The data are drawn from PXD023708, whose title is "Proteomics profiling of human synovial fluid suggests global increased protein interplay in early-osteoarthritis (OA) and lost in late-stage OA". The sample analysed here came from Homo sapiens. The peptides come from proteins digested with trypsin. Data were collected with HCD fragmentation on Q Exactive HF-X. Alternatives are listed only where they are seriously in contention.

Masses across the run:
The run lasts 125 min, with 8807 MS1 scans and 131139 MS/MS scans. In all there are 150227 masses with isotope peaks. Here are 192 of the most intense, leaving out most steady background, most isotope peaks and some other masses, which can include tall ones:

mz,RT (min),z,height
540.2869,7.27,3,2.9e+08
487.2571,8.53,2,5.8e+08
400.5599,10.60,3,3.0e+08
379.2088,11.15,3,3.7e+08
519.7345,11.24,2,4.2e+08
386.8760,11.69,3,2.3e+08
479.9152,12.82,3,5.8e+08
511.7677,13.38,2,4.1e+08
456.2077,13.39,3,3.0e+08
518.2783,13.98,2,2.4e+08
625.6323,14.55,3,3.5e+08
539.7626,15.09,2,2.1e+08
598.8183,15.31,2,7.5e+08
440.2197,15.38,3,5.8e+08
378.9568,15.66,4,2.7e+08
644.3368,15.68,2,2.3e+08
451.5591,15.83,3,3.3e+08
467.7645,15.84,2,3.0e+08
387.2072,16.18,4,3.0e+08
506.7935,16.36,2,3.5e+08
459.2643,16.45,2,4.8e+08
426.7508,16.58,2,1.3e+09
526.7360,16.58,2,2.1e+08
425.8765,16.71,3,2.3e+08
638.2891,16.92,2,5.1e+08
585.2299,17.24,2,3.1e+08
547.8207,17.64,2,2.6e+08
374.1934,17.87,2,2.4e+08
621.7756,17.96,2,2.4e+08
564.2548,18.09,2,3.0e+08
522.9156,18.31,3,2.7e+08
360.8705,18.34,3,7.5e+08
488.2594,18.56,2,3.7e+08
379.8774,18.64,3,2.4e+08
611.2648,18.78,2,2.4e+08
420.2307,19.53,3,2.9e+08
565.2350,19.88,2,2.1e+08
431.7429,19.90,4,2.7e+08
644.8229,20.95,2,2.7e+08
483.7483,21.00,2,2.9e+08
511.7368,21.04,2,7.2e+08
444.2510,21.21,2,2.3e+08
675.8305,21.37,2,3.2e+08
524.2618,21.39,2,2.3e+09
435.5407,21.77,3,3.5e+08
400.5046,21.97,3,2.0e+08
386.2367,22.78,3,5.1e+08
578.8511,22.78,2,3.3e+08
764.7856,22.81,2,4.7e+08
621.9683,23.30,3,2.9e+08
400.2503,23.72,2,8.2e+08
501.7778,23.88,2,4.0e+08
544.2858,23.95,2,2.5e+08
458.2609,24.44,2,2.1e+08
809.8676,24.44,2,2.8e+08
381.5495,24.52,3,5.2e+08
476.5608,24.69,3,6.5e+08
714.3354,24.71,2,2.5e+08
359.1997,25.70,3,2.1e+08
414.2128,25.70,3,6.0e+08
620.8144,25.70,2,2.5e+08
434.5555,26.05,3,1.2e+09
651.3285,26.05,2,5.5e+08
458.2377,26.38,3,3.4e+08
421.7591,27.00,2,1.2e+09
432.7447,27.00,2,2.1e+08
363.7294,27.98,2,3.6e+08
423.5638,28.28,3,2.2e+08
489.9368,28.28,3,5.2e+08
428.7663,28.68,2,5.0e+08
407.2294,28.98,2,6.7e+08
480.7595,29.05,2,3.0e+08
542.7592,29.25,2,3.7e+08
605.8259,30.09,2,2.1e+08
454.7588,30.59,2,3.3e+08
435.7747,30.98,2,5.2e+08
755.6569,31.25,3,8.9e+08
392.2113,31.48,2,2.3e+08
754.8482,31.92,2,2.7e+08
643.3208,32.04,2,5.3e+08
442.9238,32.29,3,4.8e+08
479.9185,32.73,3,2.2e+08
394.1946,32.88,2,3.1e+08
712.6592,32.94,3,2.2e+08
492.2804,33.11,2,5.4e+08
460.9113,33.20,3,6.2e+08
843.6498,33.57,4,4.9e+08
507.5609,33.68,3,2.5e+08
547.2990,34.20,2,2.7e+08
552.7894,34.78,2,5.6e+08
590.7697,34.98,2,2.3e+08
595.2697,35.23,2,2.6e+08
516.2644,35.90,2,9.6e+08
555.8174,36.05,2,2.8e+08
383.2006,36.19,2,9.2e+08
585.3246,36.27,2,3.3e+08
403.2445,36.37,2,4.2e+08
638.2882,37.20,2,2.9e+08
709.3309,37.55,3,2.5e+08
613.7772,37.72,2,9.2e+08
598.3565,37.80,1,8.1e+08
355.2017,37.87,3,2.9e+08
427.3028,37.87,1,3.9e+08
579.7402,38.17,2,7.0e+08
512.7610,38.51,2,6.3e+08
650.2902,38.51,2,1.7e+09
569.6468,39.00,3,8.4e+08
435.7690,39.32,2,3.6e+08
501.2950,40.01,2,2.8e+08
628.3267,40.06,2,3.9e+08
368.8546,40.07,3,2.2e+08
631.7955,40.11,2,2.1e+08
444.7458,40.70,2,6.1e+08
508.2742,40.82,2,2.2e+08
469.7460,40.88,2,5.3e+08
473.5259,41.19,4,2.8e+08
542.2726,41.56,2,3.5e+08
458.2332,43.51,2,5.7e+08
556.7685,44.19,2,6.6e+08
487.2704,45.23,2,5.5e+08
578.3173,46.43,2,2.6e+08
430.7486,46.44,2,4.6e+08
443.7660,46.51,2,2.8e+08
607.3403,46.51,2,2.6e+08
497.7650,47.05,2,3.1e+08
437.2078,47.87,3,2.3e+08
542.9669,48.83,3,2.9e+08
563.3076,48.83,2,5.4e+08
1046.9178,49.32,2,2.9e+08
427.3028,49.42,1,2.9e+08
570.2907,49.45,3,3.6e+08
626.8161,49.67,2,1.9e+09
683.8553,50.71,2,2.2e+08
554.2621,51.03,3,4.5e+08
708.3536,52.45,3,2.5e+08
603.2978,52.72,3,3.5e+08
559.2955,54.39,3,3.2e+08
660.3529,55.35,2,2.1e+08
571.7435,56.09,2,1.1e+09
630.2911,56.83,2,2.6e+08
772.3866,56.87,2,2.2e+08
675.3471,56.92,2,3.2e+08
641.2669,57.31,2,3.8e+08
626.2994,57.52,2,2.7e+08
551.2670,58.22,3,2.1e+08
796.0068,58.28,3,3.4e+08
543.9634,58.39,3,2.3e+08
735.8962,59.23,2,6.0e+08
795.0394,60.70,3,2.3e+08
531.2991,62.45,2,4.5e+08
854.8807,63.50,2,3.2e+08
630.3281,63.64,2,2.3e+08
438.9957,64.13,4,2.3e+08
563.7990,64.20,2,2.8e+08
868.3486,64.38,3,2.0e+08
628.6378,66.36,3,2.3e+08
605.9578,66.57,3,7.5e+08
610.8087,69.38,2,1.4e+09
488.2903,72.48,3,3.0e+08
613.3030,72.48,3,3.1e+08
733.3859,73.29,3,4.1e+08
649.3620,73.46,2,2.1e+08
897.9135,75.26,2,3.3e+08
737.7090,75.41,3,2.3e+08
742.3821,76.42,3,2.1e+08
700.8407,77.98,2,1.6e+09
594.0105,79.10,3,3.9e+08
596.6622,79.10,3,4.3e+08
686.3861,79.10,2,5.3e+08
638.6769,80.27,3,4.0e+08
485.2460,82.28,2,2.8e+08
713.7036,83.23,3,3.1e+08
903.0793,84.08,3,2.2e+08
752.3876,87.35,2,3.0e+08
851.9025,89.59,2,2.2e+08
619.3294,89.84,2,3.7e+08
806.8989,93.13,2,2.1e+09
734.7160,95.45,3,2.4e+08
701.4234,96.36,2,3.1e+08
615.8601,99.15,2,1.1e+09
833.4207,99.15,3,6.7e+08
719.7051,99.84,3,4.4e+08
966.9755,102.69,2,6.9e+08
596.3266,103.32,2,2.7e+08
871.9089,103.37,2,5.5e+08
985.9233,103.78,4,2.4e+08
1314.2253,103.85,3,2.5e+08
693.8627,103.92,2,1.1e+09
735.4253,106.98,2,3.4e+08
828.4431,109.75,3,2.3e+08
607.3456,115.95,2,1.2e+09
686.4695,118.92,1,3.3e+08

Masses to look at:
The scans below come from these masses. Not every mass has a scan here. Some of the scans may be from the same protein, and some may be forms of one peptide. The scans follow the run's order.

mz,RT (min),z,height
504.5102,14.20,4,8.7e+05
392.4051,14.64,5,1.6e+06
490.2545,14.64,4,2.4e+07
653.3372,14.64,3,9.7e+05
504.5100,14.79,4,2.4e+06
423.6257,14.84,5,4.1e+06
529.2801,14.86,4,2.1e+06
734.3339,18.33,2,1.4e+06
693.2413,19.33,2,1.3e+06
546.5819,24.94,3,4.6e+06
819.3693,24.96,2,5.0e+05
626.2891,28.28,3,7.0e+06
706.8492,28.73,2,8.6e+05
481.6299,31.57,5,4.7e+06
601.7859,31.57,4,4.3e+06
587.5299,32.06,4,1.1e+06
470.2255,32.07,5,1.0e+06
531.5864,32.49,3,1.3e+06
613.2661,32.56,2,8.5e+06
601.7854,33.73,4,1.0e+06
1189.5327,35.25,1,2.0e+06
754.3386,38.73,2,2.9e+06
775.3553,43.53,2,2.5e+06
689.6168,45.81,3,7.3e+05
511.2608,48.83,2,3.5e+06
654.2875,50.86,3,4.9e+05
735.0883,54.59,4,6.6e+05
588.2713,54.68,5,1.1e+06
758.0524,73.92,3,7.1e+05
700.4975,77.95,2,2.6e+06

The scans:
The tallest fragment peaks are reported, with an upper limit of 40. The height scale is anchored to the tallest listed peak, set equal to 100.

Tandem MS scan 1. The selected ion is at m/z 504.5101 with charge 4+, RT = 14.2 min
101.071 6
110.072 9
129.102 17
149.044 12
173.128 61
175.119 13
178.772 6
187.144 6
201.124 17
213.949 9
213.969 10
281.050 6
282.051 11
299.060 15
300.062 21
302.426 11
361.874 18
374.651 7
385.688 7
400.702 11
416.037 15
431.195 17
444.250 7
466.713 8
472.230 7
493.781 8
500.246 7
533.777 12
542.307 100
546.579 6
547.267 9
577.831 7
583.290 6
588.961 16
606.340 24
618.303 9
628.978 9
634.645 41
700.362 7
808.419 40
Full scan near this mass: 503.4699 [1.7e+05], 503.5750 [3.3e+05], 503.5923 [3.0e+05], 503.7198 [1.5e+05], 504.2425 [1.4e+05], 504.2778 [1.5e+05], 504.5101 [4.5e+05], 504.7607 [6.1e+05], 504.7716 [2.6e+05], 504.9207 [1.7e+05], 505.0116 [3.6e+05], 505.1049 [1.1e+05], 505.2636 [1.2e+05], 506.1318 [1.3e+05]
Candidates:
1. LH[Carbamidomethyl]HAC[Carbamidomethyl]QGAPVLRPSVC[Carbamidomethyl]R 35%
2. LHH[Carbamidomethyl]AC[Carbamidomethyl]QGAPVLRPSVC[Carbamidomethyl]R 30%
Source protein: Fibroblast growth factor-binding protein 2 (FGFBP2, Q9BYJ0), if the peptide is right
Fragment assignments, taking the likeliest candidate: 175.119 y1 +R | 618.303 y5 | 444.250 y7^2 +LR | 493.781 y8^2 +V | 542.307 y9^2 +P | 361.874 y9^3 | 577.831 y10^2 +A | 606.340 y11^2 +G | 634.645 y16^3 | 431.195 b7^2 | 466.713 b8^2 +A | 500.246 p-NH3^4 | 101.071 Q immonium | 110.072 H immonium

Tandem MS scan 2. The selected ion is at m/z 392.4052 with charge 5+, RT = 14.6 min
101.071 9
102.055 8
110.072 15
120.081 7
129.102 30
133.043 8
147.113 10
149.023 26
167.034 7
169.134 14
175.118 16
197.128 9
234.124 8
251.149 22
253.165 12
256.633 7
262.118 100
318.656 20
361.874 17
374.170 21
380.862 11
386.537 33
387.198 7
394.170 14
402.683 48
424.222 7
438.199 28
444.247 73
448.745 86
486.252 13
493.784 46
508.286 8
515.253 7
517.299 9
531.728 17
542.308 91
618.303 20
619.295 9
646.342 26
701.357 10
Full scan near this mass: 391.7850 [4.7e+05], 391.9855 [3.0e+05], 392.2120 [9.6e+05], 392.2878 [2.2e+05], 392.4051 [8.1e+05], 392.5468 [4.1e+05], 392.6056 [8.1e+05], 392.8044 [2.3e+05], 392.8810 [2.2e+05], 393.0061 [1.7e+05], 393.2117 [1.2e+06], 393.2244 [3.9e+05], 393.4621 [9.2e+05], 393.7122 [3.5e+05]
Candidates:
1. LHHAC[Carbamidomethyl]QGAPVLRPSVC[Carbamidomethyl]R 99%
Source protein: Fibroblast growth factor-binding protein 2 (FGFBP2, Q9BYJ0)
Fragment assignments: 175.118 y1 +R | 618.303 y5 | 444.247 y7^2 +LR | 493.784 y8^2 +V | 542.308 y9^2 +P | 361.874 y9^3 | 251.149 b2 +LH | 374.170 b6^2 | 402.683 b7^2 +G | 438.199 b8^2 +A | 394.170 b7-NH3^2 | 169.134 internal PV-CO | 197.128 internal PV | 101.071 Q immonium | 110.072 H immonium | 133.043 C(cam) immonium

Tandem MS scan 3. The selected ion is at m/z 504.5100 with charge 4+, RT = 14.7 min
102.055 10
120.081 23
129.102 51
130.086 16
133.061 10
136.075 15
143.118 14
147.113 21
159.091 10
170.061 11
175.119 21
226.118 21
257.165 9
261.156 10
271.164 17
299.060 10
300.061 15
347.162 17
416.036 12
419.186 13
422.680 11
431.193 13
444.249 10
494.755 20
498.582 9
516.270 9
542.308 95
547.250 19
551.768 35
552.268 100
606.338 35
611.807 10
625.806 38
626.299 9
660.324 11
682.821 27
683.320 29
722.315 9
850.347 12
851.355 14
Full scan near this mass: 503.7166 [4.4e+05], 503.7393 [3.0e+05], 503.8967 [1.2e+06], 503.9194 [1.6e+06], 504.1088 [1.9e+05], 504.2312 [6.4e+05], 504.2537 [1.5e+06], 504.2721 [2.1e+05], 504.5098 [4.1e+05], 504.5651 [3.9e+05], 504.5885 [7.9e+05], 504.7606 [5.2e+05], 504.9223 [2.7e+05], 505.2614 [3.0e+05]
Candidates:
1. LH[Carbamidomethyl]HAC[Carbamidomethyl]QGAPVLRPSVC[Carbamidomethyl]R 20%
2. LHH[Carbamidomethyl]AC[Carbamidomethyl]QGAPVLRPSVC[Carbamidomethyl]R 15%
Source protein: Fibroblast growth factor-binding protein 2 (FGFBP2, Q9BYJ0), if the peptide is right
Fragment assignments, taking the likeliest candidate: 175.119 y1 +R | 444.249 y7^2 | 542.308 y9^2 +PV | 606.338 y11^2 +GA | 516.270 b4 | 431.193 b7^2 +C[Carbamidomethyl]QG | 422.680 b7-NH3^2 | 226.118 internal GAP

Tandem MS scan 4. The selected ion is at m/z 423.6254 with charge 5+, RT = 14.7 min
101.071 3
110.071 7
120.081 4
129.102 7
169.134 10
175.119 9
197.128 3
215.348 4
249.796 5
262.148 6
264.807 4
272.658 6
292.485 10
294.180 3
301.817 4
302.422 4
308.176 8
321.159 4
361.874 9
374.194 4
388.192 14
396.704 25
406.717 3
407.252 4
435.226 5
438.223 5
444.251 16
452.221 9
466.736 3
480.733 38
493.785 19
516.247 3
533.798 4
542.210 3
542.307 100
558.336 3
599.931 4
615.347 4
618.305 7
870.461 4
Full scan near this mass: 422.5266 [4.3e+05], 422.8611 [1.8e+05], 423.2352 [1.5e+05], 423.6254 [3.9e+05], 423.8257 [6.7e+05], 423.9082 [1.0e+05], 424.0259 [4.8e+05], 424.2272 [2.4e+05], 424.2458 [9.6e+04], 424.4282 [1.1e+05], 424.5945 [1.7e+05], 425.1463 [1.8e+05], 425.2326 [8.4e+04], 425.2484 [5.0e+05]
Relative to scan 2, the neutral mass is about 156.10 Da heavier. Shared peaks include scan 2's y1, y5, y7^2, y8^2, y9^2 and y9^3. Moved by the same mass, divided by the ion's charge: that scan's b2 to 407.252 (b3 here), b6^2 to 452.221 (b7^2 here), b7^2 to 480.733 (b8^2 here), b8^2 to 516.247 (b9^2 here).
Candidates:
1. RLHHAC[Carbamidomethyl]QGAPVLRPSVC[Carbamidomethyl]R 99%
Source protein: Fibroblast growth factor-binding protein 2 (FGFBP2, Q9BYJ0)
Fragment assignments: 175.119 y1 +R | 618.305 y5 | 444.251 y7^2 +LR | 493.785 y8^2 +V | 542.307 y9^2 +P | 361.874 y9^3 | 407.252 b3 +RLH | 272.658 b4^2 +H | 615.347 b5 +A | 308.176 b5^2 | 388.192 b6^2 +C[Carbamidomethyl] | 452.221 b7^2 +Q | 301.817 b7^3 | 480.733 b8^2 +G | 516.247 b9^2 +A | 870.461 y7-NH3 | 533.798 y9-NH3^2 | 169.134 internal PV-CO | 197.128 internal PV | 101.071 Q immonium | 110.071 H immonium

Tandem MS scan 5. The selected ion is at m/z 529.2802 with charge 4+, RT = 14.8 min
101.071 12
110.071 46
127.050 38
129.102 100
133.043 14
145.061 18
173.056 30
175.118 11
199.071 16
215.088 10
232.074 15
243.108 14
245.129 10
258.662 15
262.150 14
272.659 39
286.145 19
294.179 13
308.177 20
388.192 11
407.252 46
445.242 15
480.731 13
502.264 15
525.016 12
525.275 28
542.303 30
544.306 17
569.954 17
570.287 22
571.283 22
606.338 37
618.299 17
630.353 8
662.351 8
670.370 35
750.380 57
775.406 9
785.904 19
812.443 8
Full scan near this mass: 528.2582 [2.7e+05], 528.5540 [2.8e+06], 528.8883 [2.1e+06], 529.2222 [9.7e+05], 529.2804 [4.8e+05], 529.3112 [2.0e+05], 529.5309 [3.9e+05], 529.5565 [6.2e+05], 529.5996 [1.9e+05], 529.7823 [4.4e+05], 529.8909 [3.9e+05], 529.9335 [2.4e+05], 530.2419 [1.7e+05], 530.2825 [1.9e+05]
The same neutral mass as scan 4, in a different charge state and at about the same time. Recurring here: that scan's b3, b4^2, b5^2, b6^2, b8^2, y1, y5 and y9^2.
Candidates:
1. RLHHAC[Carbamidomethyl]QGAPVLRPSVC[Carbamidomethyl]R 99%
Source protein: Fibroblast growth factor-binding protein 2 (FGFBP2, Q9BYJ0)
Fragment assignments: 175.118 y1 +R | 618.299 y5 | 542.303 y9^2 | 606.338 y11^2 +GA | 670.370 y12^2 +Q | 750.380 y13^2 +C[Carbamidomethyl] | 785.904 y14^2 +A | 569.954 y15^3 +H | 407.252 b3 +RLH | 544.306 b4 +H | 272.659 b4^2 | 308.177 b5^2 +A | 388.192 b6^2 +C[Carbamidomethyl] | 480.731 b8^2 +QG | 662.351 b12-NH3^2 | 525.016 p-NH3^4 | 232.074 internal AC[Carbamidomethyl] | 101.071 Q immonium | 110.071 H immonium | 133.043 C(cam) immonium | 570.287 y15^3 13C

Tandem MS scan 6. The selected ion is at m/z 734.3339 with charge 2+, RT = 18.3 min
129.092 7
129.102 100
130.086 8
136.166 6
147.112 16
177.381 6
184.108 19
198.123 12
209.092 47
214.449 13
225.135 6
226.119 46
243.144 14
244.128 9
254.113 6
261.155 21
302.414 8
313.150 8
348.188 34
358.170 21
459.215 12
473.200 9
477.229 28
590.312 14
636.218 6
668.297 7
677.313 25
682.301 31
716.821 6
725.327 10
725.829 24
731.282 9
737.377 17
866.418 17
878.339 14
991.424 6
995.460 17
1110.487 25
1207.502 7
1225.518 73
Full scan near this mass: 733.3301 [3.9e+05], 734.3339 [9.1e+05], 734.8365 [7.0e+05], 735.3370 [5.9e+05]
Candidates:
1. NKDDEEFIESNK 99%
Source protein: Ceruloplasmin (CP, P00450)
Fragment assignments: 147.112 y1 +K | 261.155 y2 +N | 348.188 y3 +S | 477.229 y4 +E | 590.312 y5 +I | 737.377 y6 +F | 866.418 y7 +E | 995.460 y8 +E | 1110.487 y9 +D | 1225.518 y10 +D | 677.313 y11^2 +K | 243.144 b2 +NK | 358.170 b3 +D | 473.200 b4 +D | 731.282 b6 +EE | 878.339 b7 +F | 991.424 b8 +I | 1207.502 b10 +ES | 129.102 y1-H2O | 130.086 y1-NH3 | 244.128 y2-NH3 | 459.215 y4-H2O | 668.297 y11-H2O^2 | 225.135 b2-H2O | 226.119 b2-NH3 | 725.327 p-H2O^2 | 725.829 p-NH3^2

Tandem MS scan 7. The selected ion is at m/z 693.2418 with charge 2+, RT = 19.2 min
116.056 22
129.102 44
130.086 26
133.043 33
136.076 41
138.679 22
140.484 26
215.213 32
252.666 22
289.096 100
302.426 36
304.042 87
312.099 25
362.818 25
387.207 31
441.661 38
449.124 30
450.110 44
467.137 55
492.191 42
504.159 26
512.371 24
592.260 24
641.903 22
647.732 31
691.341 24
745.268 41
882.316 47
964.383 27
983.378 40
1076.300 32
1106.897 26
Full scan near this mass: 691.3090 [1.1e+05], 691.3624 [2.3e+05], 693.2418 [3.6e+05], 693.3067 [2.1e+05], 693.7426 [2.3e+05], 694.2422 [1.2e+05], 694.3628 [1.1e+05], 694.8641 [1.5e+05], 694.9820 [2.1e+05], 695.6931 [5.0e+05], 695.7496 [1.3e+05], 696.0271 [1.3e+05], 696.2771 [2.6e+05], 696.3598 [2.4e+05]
Candidates:
1. C[Pyro-carbamidomethyl]C[Carbamidomethyl]VTHDC[Carbamidomethyl]C[Carbamidomethyl]YK 90%
Source protein: Phospholipase A2, membrane associated (PLA2G2A, P14555)
Fragment assignments: 745.268 y5 | 882.316 y6 +H | 441.661 y6^2 | 983.378 y7 +T | 492.191 y7^2 | 304.042 b2 +C[Pyro-carbamidomethyl]C[Carbamidomethyl] | 504.159 b4 +VT | 1076.300 b8 | 129.102 y1-H2O | 130.086 y1-NH3 | 133.043 C(cam) immonium | 136.076 Y immonium

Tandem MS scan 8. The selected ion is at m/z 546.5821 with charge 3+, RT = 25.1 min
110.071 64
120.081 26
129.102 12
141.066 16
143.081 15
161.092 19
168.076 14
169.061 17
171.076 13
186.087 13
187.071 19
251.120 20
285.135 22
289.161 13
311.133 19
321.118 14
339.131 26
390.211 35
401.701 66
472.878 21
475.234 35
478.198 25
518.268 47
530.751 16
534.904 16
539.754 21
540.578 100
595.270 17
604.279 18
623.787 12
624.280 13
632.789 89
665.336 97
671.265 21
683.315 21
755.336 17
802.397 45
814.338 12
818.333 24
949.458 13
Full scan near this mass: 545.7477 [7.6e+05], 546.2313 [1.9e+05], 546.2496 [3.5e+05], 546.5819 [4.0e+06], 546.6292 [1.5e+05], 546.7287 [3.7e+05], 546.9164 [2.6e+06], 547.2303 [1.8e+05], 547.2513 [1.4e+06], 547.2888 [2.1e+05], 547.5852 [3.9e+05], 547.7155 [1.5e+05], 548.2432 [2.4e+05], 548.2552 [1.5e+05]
Candidates:
1. QGSTGEEFHFQTGGR 99%
Source protein: Fibroblast growth factor-binding protein 2 (FGFBP2, Q9BYJ0)
Fragment assignments: 289.161 y3 +GGR | 390.211 y4 +T | 518.268 y5 +Q | 665.336 y6 +F | 802.397 y7 +H | 401.701 y7^2 | 949.458 y8 +F | 475.234 y8^2 | 539.754 y9^2 +E | 604.279 y10^2 +E | 632.789 y11^2 +G | 683.315 y12^2 +T | 755.336 y14^2 +GS | 186.087 b2 +QG | 251.120 y5-NH3^2 | 530.751 y9-H2O^2 | 595.270 y10-H2O^2 | 623.787 y11-H2O^2 | 624.280 y11-NH3^2 | 168.076 b2-H2O | 169.061 b2-NH3 | 671.265 b7-H2O | 818.333 b8-H2O | 478.198 b9-H2O^2 | 540.578 p-H2O^3 | 187.071 internal GE | 285.135 internal FH | 110.071 H immonium | 120.081 F immonium

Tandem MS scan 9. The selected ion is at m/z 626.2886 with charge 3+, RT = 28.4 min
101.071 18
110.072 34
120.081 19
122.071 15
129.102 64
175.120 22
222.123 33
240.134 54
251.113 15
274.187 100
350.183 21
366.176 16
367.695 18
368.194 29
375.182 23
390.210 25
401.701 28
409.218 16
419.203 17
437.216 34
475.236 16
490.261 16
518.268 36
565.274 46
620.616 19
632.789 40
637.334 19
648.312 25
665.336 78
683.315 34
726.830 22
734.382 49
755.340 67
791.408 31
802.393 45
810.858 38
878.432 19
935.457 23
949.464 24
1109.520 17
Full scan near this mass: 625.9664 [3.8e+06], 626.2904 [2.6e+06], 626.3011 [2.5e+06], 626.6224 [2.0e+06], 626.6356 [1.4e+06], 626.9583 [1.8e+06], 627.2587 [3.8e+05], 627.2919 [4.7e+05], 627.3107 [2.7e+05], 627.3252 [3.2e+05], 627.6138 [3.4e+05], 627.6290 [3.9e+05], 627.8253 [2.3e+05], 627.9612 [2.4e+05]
Relative to scan 8, the neutral mass is about 239.12 Da heavier. Recurring here: that scan's y6, y7, y7^2, y8, y8^2, y11^2, y12^2 and y14^2.
Candidates:
1. [Gln->pyro-Glu]-QKQGSTGEEFHFQTGGR 99%
Source protein: Fibroblast growth factor-binding protein 2 (FGFBP2, Q9BYJ0)
Fragment assignments: 175.120 y1 +R | 390.210 y4 +TGG | 518.268 y5 +Q | 665.336 y6 +F | 802.393 y7 +H | 401.701 y7^2 | 949.464 y8 +F | 475.236 y8^2 | 632.789 y11^2 +GEE | 683.315 y12^2 +T | 726.830 y13^2 +S | 755.340 y14^2 +G | 240.134 b2 +[Gln->pyro-Glu]-QK | 368.194 b3 +Q | 648.312 y6-NH3 | 810.858 y15-NH3^2 | 222.123 b2-H2O | 350.183 b3-H2O | 620.616 p-NH3^3 | 101.071 Q immonium | 110.072 H immonium | 120.081 F immonium

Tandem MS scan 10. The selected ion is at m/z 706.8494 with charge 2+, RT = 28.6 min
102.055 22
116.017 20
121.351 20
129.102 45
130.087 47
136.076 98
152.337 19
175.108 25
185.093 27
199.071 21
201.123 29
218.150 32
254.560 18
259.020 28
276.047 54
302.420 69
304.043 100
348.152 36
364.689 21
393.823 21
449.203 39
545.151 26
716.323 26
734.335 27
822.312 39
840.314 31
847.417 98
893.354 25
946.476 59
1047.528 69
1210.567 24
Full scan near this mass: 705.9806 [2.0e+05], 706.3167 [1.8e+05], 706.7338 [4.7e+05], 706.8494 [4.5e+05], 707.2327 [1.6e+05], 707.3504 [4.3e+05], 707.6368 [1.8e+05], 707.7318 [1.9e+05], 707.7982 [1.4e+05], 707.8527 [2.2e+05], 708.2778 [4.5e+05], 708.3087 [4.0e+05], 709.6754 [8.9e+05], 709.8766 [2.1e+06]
Candidates:
1. TTYTVLQNEDTK 90%
Source protein: Ceruloplasmin (CP, P00450)
Fragment assignments: 734.335 y6 | 847.417 y7 +L | 946.476 y8 +V | 1047.528 y9 +T | 129.102 y1-H2O | 130.087 y1-NH3 | 716.323 y6-H2O | 185.093 b2-H2O | 348.152 b3-H2O | 449.203 b4-H2O | 175.108 a2 | 201.123 internal TV | 102.055 E immonium | 136.076 Y immonium

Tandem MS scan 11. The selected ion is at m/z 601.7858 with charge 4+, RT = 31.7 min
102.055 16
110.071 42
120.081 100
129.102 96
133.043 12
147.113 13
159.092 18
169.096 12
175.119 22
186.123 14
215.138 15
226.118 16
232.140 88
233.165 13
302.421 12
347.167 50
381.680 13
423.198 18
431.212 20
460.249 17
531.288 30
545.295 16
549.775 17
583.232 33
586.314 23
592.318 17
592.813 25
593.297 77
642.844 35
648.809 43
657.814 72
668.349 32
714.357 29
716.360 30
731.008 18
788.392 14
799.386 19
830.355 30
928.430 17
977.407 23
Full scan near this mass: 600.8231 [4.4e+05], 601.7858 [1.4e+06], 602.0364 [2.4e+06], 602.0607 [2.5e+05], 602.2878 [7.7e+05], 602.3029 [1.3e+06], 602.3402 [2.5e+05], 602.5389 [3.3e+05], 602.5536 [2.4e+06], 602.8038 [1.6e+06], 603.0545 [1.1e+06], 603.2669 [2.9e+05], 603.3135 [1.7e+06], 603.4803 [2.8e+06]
Candidates:
1. VNKDDEEFIESNK[Carboxymethyl]MHAINGR 35%
Source protein: Ceruloplasmin (CP, P00450), if the peptide is right
Fragment assignments: 175.119 y1 +R | 232.140 y2 +G | 549.775 y9^2 | 593.297 y10^2 +S | 657.814 y11^2 +E | 714.357 y12^2 +I | 731.008 y18^3 | 830.355 b7 | 648.809 y11-H2O^2 | 186.123 a2 | 102.055 E immonium | 110.071 H immonium | 120.081 F immonium

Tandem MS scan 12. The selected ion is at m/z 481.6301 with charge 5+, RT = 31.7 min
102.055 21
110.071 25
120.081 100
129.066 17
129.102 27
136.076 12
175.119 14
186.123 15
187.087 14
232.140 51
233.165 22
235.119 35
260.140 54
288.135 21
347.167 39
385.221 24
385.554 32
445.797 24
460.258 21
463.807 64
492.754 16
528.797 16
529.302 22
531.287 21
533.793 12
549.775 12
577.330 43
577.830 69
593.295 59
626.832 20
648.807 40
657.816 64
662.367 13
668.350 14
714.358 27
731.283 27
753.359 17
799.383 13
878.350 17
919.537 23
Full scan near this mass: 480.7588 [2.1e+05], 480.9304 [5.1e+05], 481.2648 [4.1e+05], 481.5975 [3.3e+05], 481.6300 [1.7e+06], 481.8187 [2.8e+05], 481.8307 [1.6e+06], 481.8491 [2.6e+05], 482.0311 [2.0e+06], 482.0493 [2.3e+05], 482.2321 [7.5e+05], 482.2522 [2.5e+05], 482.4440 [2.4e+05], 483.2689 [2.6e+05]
Candidates:
1. VNKDDEEFIESNK[Carboxymethyl]MHAINGR 35%
Source protein: Ceruloplasmin (CP, P00450), if the peptide is right
Fragment assignments: 175.119 y1 +R | 232.140 y2 +G | 492.754 y8^2 | 549.775 y9^2 +N | 593.295 y10^2 +S | 657.816 y11^2 +E | 714.358 y12^2 +I | 648.807 y11-H2O^2 | 186.123 a2 | 102.055 E immonium | 110.071 H immonium | 120.081 F immonium

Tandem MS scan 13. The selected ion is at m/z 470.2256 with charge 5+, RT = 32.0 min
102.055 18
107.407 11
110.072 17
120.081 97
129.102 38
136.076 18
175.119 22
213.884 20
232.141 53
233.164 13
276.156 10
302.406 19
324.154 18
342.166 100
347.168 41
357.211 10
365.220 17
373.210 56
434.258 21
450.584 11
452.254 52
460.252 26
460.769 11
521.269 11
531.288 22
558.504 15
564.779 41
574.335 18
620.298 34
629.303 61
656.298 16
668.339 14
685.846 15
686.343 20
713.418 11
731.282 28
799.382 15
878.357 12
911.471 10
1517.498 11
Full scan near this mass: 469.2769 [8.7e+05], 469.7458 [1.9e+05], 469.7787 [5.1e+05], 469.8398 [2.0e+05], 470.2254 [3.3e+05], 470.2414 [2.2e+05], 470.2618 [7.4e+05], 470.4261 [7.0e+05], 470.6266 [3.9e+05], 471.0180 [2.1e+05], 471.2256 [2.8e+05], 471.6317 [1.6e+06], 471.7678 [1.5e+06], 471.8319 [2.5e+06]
Candidates:
1. VNKDDEEFIESNKMHAIN[Deamidated]GR 99%
Source protein: Ceruloplasmin (CP, P00450)
Fragment assignments: 175.119 y1 +R | 232.141 y2 +G | 347.168 y3 +N[Deamidated] | 460.252 y4 +I | 531.288 y5 +A | 668.339 y6 +H | 799.382 y7 +M | 521.269 y9^2 +NK | 564.779 y10^2 +S | 629.303 y11^2 +E | 685.846 y12^2 +I | 620.298 y11-H2O^2 | 102.055 E immonium | 110.072 H immonium | 120.081 F immonium | 686.343 y12^2 13C

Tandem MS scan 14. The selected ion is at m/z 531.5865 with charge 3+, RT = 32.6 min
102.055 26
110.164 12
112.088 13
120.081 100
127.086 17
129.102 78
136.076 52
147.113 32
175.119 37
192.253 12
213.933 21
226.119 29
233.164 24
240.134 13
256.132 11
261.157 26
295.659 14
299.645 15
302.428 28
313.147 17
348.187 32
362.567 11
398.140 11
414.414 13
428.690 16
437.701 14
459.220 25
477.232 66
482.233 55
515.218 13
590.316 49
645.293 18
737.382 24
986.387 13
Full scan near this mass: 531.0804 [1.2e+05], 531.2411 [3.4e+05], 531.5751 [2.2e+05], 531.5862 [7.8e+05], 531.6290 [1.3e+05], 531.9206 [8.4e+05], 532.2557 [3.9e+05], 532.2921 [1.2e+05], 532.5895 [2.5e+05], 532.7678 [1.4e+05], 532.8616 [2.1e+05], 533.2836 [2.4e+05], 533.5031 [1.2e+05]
Relative to scan 6, the neutral mass is about 125.08 Da heavier. The peaks in common include that scan's y1, y2, y3, y4, y5 and y6.
Candidates:
1. [Delta:H(2)C(2)]-VNKDDEEFIESNK 85%
Source protein: Ceruloplasmin (CP, P00450)
Fragment assignments: 147.113 y1 +K | 261.157 y2 +N | 348.187 y3 +S | 477.232 y4 +E | 590.316 y5 +I | 295.659 y5^2 | 737.382 y6 +F | 240.134 b2 +[Delta:H(2)C(2)]-VN | 299.645 b5^2 +KDD | 428.690 b7^2 +EE | 129.102 y1-H2O | 459.220 y4-H2O | 102.055 E immonium | 120.081 F immonium

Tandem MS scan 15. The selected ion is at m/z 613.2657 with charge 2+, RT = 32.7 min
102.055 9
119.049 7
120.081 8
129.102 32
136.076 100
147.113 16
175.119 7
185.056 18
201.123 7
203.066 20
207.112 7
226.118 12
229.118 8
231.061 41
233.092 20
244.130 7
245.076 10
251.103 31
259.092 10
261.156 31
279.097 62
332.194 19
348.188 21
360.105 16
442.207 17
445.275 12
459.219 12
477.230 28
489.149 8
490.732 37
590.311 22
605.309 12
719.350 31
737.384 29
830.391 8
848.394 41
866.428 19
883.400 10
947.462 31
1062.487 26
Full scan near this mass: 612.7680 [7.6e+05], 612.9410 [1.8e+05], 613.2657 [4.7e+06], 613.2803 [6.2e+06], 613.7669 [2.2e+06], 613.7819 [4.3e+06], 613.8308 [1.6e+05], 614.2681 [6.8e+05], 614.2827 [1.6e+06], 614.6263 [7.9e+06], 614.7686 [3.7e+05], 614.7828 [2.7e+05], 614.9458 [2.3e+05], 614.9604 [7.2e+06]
Relative to scan 6, this peptide measures about 242.14 Da lighter. Shared peaks include that scan's y1, y2, y3, y4, y5, y6 and y7. Moved by the same mass: that scan's b4 to 231.061 (b2 here), b6 to 489.149 (b4 here).
Candidates:
1. DDEEFIESNK 99%
Source protein: Ceruloplasmin (CP, P00450)
Fragment assignments: 147.113 y1 +K | 261.156 y2 +N | 348.188 y3 +S | 477.230 y4 +E | 590.311 y5 +I | 737.384 y6 +F | 866.428 y7 +E | 231.061 b2 +DD | 360.105 b3 +E | 489.149 b4 +E | 129.102 y1-H2O | 244.130 y2-NH3 | 459.219 y4-H2O | 203.066 a2 | 102.055 E immonium | 120.081 F immonium

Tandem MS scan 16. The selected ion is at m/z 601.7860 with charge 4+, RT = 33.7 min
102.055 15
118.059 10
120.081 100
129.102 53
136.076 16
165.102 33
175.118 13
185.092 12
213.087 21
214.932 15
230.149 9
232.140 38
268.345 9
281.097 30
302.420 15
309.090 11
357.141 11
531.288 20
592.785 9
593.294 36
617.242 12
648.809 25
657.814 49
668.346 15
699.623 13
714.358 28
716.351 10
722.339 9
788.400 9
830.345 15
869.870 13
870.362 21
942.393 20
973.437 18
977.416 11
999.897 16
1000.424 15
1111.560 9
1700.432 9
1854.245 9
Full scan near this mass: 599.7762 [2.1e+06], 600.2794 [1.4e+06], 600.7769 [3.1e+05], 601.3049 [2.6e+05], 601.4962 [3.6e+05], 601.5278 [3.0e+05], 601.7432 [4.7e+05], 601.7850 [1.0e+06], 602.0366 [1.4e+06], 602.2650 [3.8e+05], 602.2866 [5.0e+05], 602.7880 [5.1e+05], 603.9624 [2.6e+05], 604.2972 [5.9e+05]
Candidates:
1. VNKDDEEFIESNK[Carboxymethyl]MHAINGR 35%
Source protein: Ceruloplasmin (CP, P00450), if the peptide is right
Fragment assignments: 175.118 y1 +R | 232.140 y2 +G | 593.294 y10^2 | 657.814 y11^2 +E | 714.358 y12^2 +I | 830.345 b7 | 977.416 b8 +F | 973.437 b16^2 | 648.809 y11-H2O^2 | 102.055 E immonium | 120.081 F immonium

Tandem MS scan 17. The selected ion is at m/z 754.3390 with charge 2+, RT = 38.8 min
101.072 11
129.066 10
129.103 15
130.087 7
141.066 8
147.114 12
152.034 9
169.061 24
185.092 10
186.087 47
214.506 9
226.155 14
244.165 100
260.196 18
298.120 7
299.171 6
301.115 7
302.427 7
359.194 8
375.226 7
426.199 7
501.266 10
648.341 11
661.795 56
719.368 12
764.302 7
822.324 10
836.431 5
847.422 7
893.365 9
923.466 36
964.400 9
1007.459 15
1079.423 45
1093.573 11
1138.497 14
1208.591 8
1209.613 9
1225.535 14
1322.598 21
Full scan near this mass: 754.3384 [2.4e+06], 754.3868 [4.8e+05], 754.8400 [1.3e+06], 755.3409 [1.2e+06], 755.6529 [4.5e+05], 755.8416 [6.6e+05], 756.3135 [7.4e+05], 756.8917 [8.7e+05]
Candidates:
1. GQPSMC[Carbamidomethyl]QAFAADPK 99%
Source protein: Fibroblast growth factor-binding protein 2 (FGFBP2, Q9BYJ0)
Fragment assignments: 147.114 y1 +K | 244.165 y2 +P | 359.194 y3 +D | 501.266 y5 +AA | 648.341 y6 +F | 719.368 y7 +A | 847.422 y8 +Q | 1007.459 y9 +C[Carbamidomethyl] | 1138.497 y10 +M | 1225.535 y11 +S | 1322.598 y12 +P | 661.795 y12^2 | 186.087 b2 +GQ | 129.103 y1-H2O | 130.087 y1-NH3 | 226.155 y2-H2O | 169.061 b2-NH3 | 185.092 internal PS | 101.072 Q immonium

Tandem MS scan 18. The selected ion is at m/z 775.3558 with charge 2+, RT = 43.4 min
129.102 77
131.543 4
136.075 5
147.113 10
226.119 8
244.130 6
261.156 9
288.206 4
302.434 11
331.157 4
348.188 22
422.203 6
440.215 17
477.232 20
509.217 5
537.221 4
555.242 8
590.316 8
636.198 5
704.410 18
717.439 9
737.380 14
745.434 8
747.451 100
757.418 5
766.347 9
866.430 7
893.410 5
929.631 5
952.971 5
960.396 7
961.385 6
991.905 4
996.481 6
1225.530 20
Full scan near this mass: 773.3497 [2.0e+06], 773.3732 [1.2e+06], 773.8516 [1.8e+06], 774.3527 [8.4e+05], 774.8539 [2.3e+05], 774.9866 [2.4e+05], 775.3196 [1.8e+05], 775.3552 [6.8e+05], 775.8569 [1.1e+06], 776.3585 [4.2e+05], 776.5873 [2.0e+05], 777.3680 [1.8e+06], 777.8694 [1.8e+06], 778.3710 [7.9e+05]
Against scan 14, the neutral mass is about 43.04 Da lighter. Recurring here: scan 14's y1, y2, y3, y4, y5 and y6.
Candidates:
1. VN[Ammonia-loss]KDDEEFIESNK 75%
Source protein: Ceruloplasmin (CP, P00450), if the peptide is right
Fragment assignments: 147.113 y1 +K | 261.156 y2 +N | 348.188 y3 +S | 477.232 y4 +E | 590.316 y5 +I | 737.380 y6 +F | 866.430 y7 +E | 1225.530 y10 +DDE | 440.215 b4 | 555.242 b5 +D | 960.396 b8 +EEF | 129.102 y1-H2O | 244.130 y2-NH3 | 422.203 b4-H2O | 766.347 p-H2O^2

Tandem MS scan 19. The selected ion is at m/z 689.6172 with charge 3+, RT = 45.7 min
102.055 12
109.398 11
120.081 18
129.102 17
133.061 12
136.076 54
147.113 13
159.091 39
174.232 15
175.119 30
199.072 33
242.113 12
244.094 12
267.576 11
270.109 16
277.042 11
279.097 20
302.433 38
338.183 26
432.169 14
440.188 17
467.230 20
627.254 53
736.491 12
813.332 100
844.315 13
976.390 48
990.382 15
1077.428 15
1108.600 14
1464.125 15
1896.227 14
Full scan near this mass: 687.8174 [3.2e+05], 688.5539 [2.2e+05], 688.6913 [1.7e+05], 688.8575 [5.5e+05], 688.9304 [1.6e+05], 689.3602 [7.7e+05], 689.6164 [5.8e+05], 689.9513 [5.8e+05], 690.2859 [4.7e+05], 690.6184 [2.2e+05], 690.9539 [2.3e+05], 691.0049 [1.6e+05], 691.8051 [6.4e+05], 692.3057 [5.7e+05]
Candidates:
1. VDC[Carbamidomethyl]RN[Deamidated]TDQTYWC[Carbamidomethyl]EYR 75%
2. VDC[Carbamidomethyl]RNTDQ[Deamidated]TYWC[Carbamidomethyl]EYR 15%
Source protein: Fibroblast growth factor-binding protein 2 (FGFBP2, Q9BYJ0)
Fragment assignments, taking the likeliest candidate: 175.119 y1 +R | 338.183 y2 +Y | 467.230 y3 +E | 627.254 y4 +C[Carbamidomethyl] | 813.332 y5 +W | 976.390 y6 +Y | 1077.428 y7 +T | 990.382 b8 | 844.315 b7-H2O | 102.055 E immonium | 136.076 Y immonium | 159.091 W immonium

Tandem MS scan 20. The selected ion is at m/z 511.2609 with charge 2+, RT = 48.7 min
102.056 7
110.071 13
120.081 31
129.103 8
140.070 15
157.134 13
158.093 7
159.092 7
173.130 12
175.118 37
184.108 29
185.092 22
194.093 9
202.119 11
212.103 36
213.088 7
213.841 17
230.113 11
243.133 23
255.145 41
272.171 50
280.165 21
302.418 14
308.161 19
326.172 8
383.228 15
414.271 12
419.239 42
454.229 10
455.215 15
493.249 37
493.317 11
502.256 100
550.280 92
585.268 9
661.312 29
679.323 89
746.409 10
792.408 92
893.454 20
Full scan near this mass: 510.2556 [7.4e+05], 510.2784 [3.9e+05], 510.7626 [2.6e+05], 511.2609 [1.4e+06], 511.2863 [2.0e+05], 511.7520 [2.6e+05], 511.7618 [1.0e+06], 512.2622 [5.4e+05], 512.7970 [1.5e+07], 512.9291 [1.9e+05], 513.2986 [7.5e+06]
Candidates:
1. QTLEMFPR 99%
Source protein: Ceruloplasmin (CP, P00450)
Fragment assignments: 175.118 y1 +R | 272.171 y2 +P | 419.239 y3 +F | 550.280 y4 +M | 679.323 y5 +E | 792.408 y6 +L | 893.454 y7 +T | 230.113 b2 +QT | 158.093 y1-NH3 | 255.145 y2-NH3 | 661.312 y5-H2O | 212.103 b2-H2O | 213.088 b2-NH3 | 326.172 b3-NH3 | 454.229 b4-H2O | 455.215 b4-NH3 | 585.268 b5-H2O | 202.119 a2 | 502.256 p-H2O^2 | 243.133 internal LE | 102.056 E immonium | 120.081 F immonium

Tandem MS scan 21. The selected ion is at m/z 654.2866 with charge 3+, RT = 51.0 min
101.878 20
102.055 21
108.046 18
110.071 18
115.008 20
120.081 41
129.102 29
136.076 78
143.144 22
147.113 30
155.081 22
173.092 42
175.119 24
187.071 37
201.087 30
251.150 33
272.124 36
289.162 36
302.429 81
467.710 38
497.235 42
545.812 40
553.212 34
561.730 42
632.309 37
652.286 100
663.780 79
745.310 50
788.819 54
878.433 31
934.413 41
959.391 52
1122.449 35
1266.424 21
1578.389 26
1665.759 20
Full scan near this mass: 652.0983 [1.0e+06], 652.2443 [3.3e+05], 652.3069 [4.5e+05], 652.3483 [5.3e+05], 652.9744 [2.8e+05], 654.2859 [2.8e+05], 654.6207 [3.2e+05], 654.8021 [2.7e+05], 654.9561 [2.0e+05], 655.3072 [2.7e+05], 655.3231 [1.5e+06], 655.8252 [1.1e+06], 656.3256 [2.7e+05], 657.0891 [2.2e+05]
Candidates:
1. EAALSYGFYGC[Carbamidomethyl]HC[Carbamidomethyl]GVGGR 99%
Source protein: Phospholipase A2, membrane associated (PLA2G2A, P14555)
Fragment assignments: 175.119 y1 +R | 289.162 y3 +GG | 959.391 y9 | 1122.449 y10 +Y | 561.730 y10^2 | 663.780 y12^2 +GF | 745.310 y13^2 +Y | 788.819 y14^2 +S | 201.087 b2 +EA | 272.124 b3 +A | 553.212 y10-NH3^2 | 102.055 a1 | 173.092 a2 | 110.071 H immonium | 120.081 F immonium | 136.076 Y immonium

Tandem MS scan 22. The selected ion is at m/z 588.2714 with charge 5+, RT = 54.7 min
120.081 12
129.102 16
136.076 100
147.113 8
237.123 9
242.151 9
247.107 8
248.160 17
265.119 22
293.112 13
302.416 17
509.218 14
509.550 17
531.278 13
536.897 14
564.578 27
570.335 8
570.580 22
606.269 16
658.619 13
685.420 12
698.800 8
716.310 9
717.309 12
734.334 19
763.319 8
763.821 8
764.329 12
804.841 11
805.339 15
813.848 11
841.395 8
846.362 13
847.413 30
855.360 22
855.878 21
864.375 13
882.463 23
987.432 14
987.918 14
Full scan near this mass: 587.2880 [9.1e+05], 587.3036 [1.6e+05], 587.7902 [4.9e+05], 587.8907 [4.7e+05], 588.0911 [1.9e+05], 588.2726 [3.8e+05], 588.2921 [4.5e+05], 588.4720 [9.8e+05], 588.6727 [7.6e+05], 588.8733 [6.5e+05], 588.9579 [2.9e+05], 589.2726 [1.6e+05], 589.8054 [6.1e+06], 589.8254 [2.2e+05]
Candidates:
1. HC[Carbamidomethyl]HVTDHIHAGMETTYTVLQNEDTK 90%
Source protein: Ceruloplasmin (CP, P00450)
Fragment assignments: 147.113 y1 +K | 248.160 y2 +T | 606.269 y5 +NED | 734.334 y6 +Q | 847.413 y7 +L | 698.800 b12^2 | 763.319 b13^2 +E | 509.218 b13^3 | 813.848 b14^2 +T | 864.375 b15^2 +T | 129.102 y1-H2O | 716.310 y6-H2O | 717.309 y6-NH3 | 804.841 b14-H2O^2 | 855.360 b15-H2O^2 | 987.432 b17-H2O^2 | 237.123 internal TY-CO | 242.151 internal LQ | 247.107 internal TY-H2O | 265.119 internal TY | 136.076 Y immonium | 509.550 b13^3 13C | 763.821 b13^2 13C | 764.329 b13^2 13C2 | 805.339 b14-H2O^2 13C

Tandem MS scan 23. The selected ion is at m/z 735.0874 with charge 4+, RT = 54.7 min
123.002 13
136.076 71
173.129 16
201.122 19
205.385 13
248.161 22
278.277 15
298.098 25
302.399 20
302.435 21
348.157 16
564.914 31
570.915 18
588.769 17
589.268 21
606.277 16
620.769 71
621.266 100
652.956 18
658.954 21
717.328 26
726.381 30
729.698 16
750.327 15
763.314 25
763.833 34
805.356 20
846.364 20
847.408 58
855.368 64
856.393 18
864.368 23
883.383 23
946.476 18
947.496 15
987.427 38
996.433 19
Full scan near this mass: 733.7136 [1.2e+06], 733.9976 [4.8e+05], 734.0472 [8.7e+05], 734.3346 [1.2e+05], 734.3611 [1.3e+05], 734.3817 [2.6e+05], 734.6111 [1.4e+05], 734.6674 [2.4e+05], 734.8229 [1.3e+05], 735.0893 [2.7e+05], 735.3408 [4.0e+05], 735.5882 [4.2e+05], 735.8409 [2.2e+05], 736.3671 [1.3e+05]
Same neutral mass as scan 22, at another charge and at about the same time. Shared peaks include that scan's b13^2, b15^2, y2, y5 and y7.
Candidates:
1. HC[Carbamidomethyl]HVTDHIHAGMETTYTVLQNEDTK 90%
Source protein: Ceruloplasmin (CP, P00450)
Fragment assignments: 248.161 y2 +TK | 606.277 y5 +NED | 847.408 y7 +LQ | 946.476 y8 +V | 298.098 b2 +HC[Carbamidomethyl] | 763.314 b13^2 | 864.368 b15^2 +TT | 996.433 b17^2 +YT | 856.393 y15-H2O^2 | 855.368 b15-H2O^2 | 987.427 b17-H2O^2 | 136.076 Y immonium

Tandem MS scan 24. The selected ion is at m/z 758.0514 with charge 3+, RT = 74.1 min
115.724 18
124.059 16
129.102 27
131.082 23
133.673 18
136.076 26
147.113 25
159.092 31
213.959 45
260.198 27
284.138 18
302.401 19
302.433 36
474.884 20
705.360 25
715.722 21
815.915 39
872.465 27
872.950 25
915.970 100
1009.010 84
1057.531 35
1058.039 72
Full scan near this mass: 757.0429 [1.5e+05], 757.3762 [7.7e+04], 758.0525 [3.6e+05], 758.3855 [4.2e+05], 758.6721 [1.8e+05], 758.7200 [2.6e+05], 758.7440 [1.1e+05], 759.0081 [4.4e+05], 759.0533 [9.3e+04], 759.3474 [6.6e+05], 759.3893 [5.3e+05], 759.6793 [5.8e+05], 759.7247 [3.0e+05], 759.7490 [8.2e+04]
Candidates: no confident match

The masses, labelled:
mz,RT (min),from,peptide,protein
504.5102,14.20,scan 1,LH[Carbamidomethyl]HAC[Carbamidomethyl]QGAPVLRPSVC[Carbamidomethyl]R (only a guess),"FGFBP2, if the peptide is right"
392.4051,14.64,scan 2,LHHAC[Carbamidomethyl]QGAPVLRPSVC[Carbamidomethyl]R,FGFBP2
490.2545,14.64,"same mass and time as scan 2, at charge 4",LHHAC[Carbamidomethyl]QGAPVLRPSVC[Carbamidomethyl]R,FGFBP2
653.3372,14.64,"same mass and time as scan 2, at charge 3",LHHAC[Carbamidomethyl]QGAPVLRPSVC[Carbamidomethyl]R,FGFBP2
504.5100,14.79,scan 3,LH[Carbamidomethyl]HAC[Carbamidomethyl]QGAPVLRPSVC[Carbamidomethyl]R (only a guess),"FGFBP2, if the peptide is right"
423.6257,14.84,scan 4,RLHHAC[Carbamidomethyl]QGAPVLRPSVC[Carbamidomethyl]R,FGFBP2
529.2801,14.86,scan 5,RLHHAC[Carbamidomethyl]QGAPVLRPSVC[Carbamidomethyl]R,FGFBP2
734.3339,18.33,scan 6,NKDDEEFIESNK,CP
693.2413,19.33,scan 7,C[Pyro-carbamidomethyl]C[Carbamidomethyl]VTHDC[Carbamidomethyl]C[Carbamidomethyl]YK,PLA2G2A
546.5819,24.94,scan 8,QGSTGEEFHFQTGGR,FGFBP2
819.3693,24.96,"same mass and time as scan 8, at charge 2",QGSTGEEFHFQTGGR,FGFBP2
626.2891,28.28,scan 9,[Gln->pyro-Glu]-QKQGSTGEEFHFQTGGR,FGFBP2
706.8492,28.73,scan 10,TTYTVLQNEDTK,CP
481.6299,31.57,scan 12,VNKDDEEFIESNK[Carboxymethyl]MHAINGR (only a guess),"CP, if the peptide is right"
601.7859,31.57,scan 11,VNKDDEEFIESNK[Carboxymethyl]MHAINGR (only a guess),"CP, if the peptide is right"
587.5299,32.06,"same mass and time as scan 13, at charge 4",VNKDDEEFIESNKMHAIN[Deamidated]GR,CP
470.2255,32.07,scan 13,VNKDDEEFIESNKMHAIN[Deamidated]GR,CP
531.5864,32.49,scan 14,[Delta:H(2)C(2)]-VNKDDEEFIESNK,CP
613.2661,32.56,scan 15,DDEEFIESNK,CP
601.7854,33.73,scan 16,VNKDDEEFIESNK[Carboxymethyl]MHAINGR (only a guess),"CP, if the peptide is right"
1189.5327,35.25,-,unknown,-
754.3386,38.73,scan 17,GQPSMC[Carbamidomethyl]QAFAADPK,FGFBP2
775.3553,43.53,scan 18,VN[Ammonia-loss]KDDEEFIESNK (uncertain),"CP, if the peptide is right"
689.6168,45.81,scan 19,VDC[Carbamidomethyl]RN[Deamidated]TDQTYWC[Carbamidomethyl]EYR (uncertain),FGFBP2
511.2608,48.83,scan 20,QTLEMFPR,CP
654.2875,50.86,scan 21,EAALSYGFYGC[Carbamidomethyl]HC[Carbamidomethyl]GVGGR,PLA2G2A
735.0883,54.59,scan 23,HC[Carbamidomethyl]HVTDHIHAGMETTYTVLQNEDTK,CP
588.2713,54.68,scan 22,HC[Carbamidomethyl]HVTDHIHAGMETTYTVLQNEDTK,CP
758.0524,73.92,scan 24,unknown,-
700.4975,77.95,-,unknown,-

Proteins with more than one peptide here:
- Scans 2, 4, 5, 8, 9, 17 and 19: 6 peptides of Fibroblast growth factor-binding protein 2 (FGFBP2, Q9BYJ0). These scans cover residues 24-40, 61-89 and 101-118 of its 223 residues. Scans 1 and 3 may belong here too.
- Scans 6, 10, 13, 14, 15, 20, 22 and 23: 7 peptides of Ceruloplasmin (CP, P00450). These scans cover residues 945-964, 1024-1031 and 1039-1063 of its 1065 residues. Scans 11, 12, 16 and 18 may belong here too.
- Scans 7 and 21: 2 peptides of Phospholipase A2, membrane associated (PLA2G2A, P14555). These scans cover residues 36-53 and 63-72 of its 144 residues.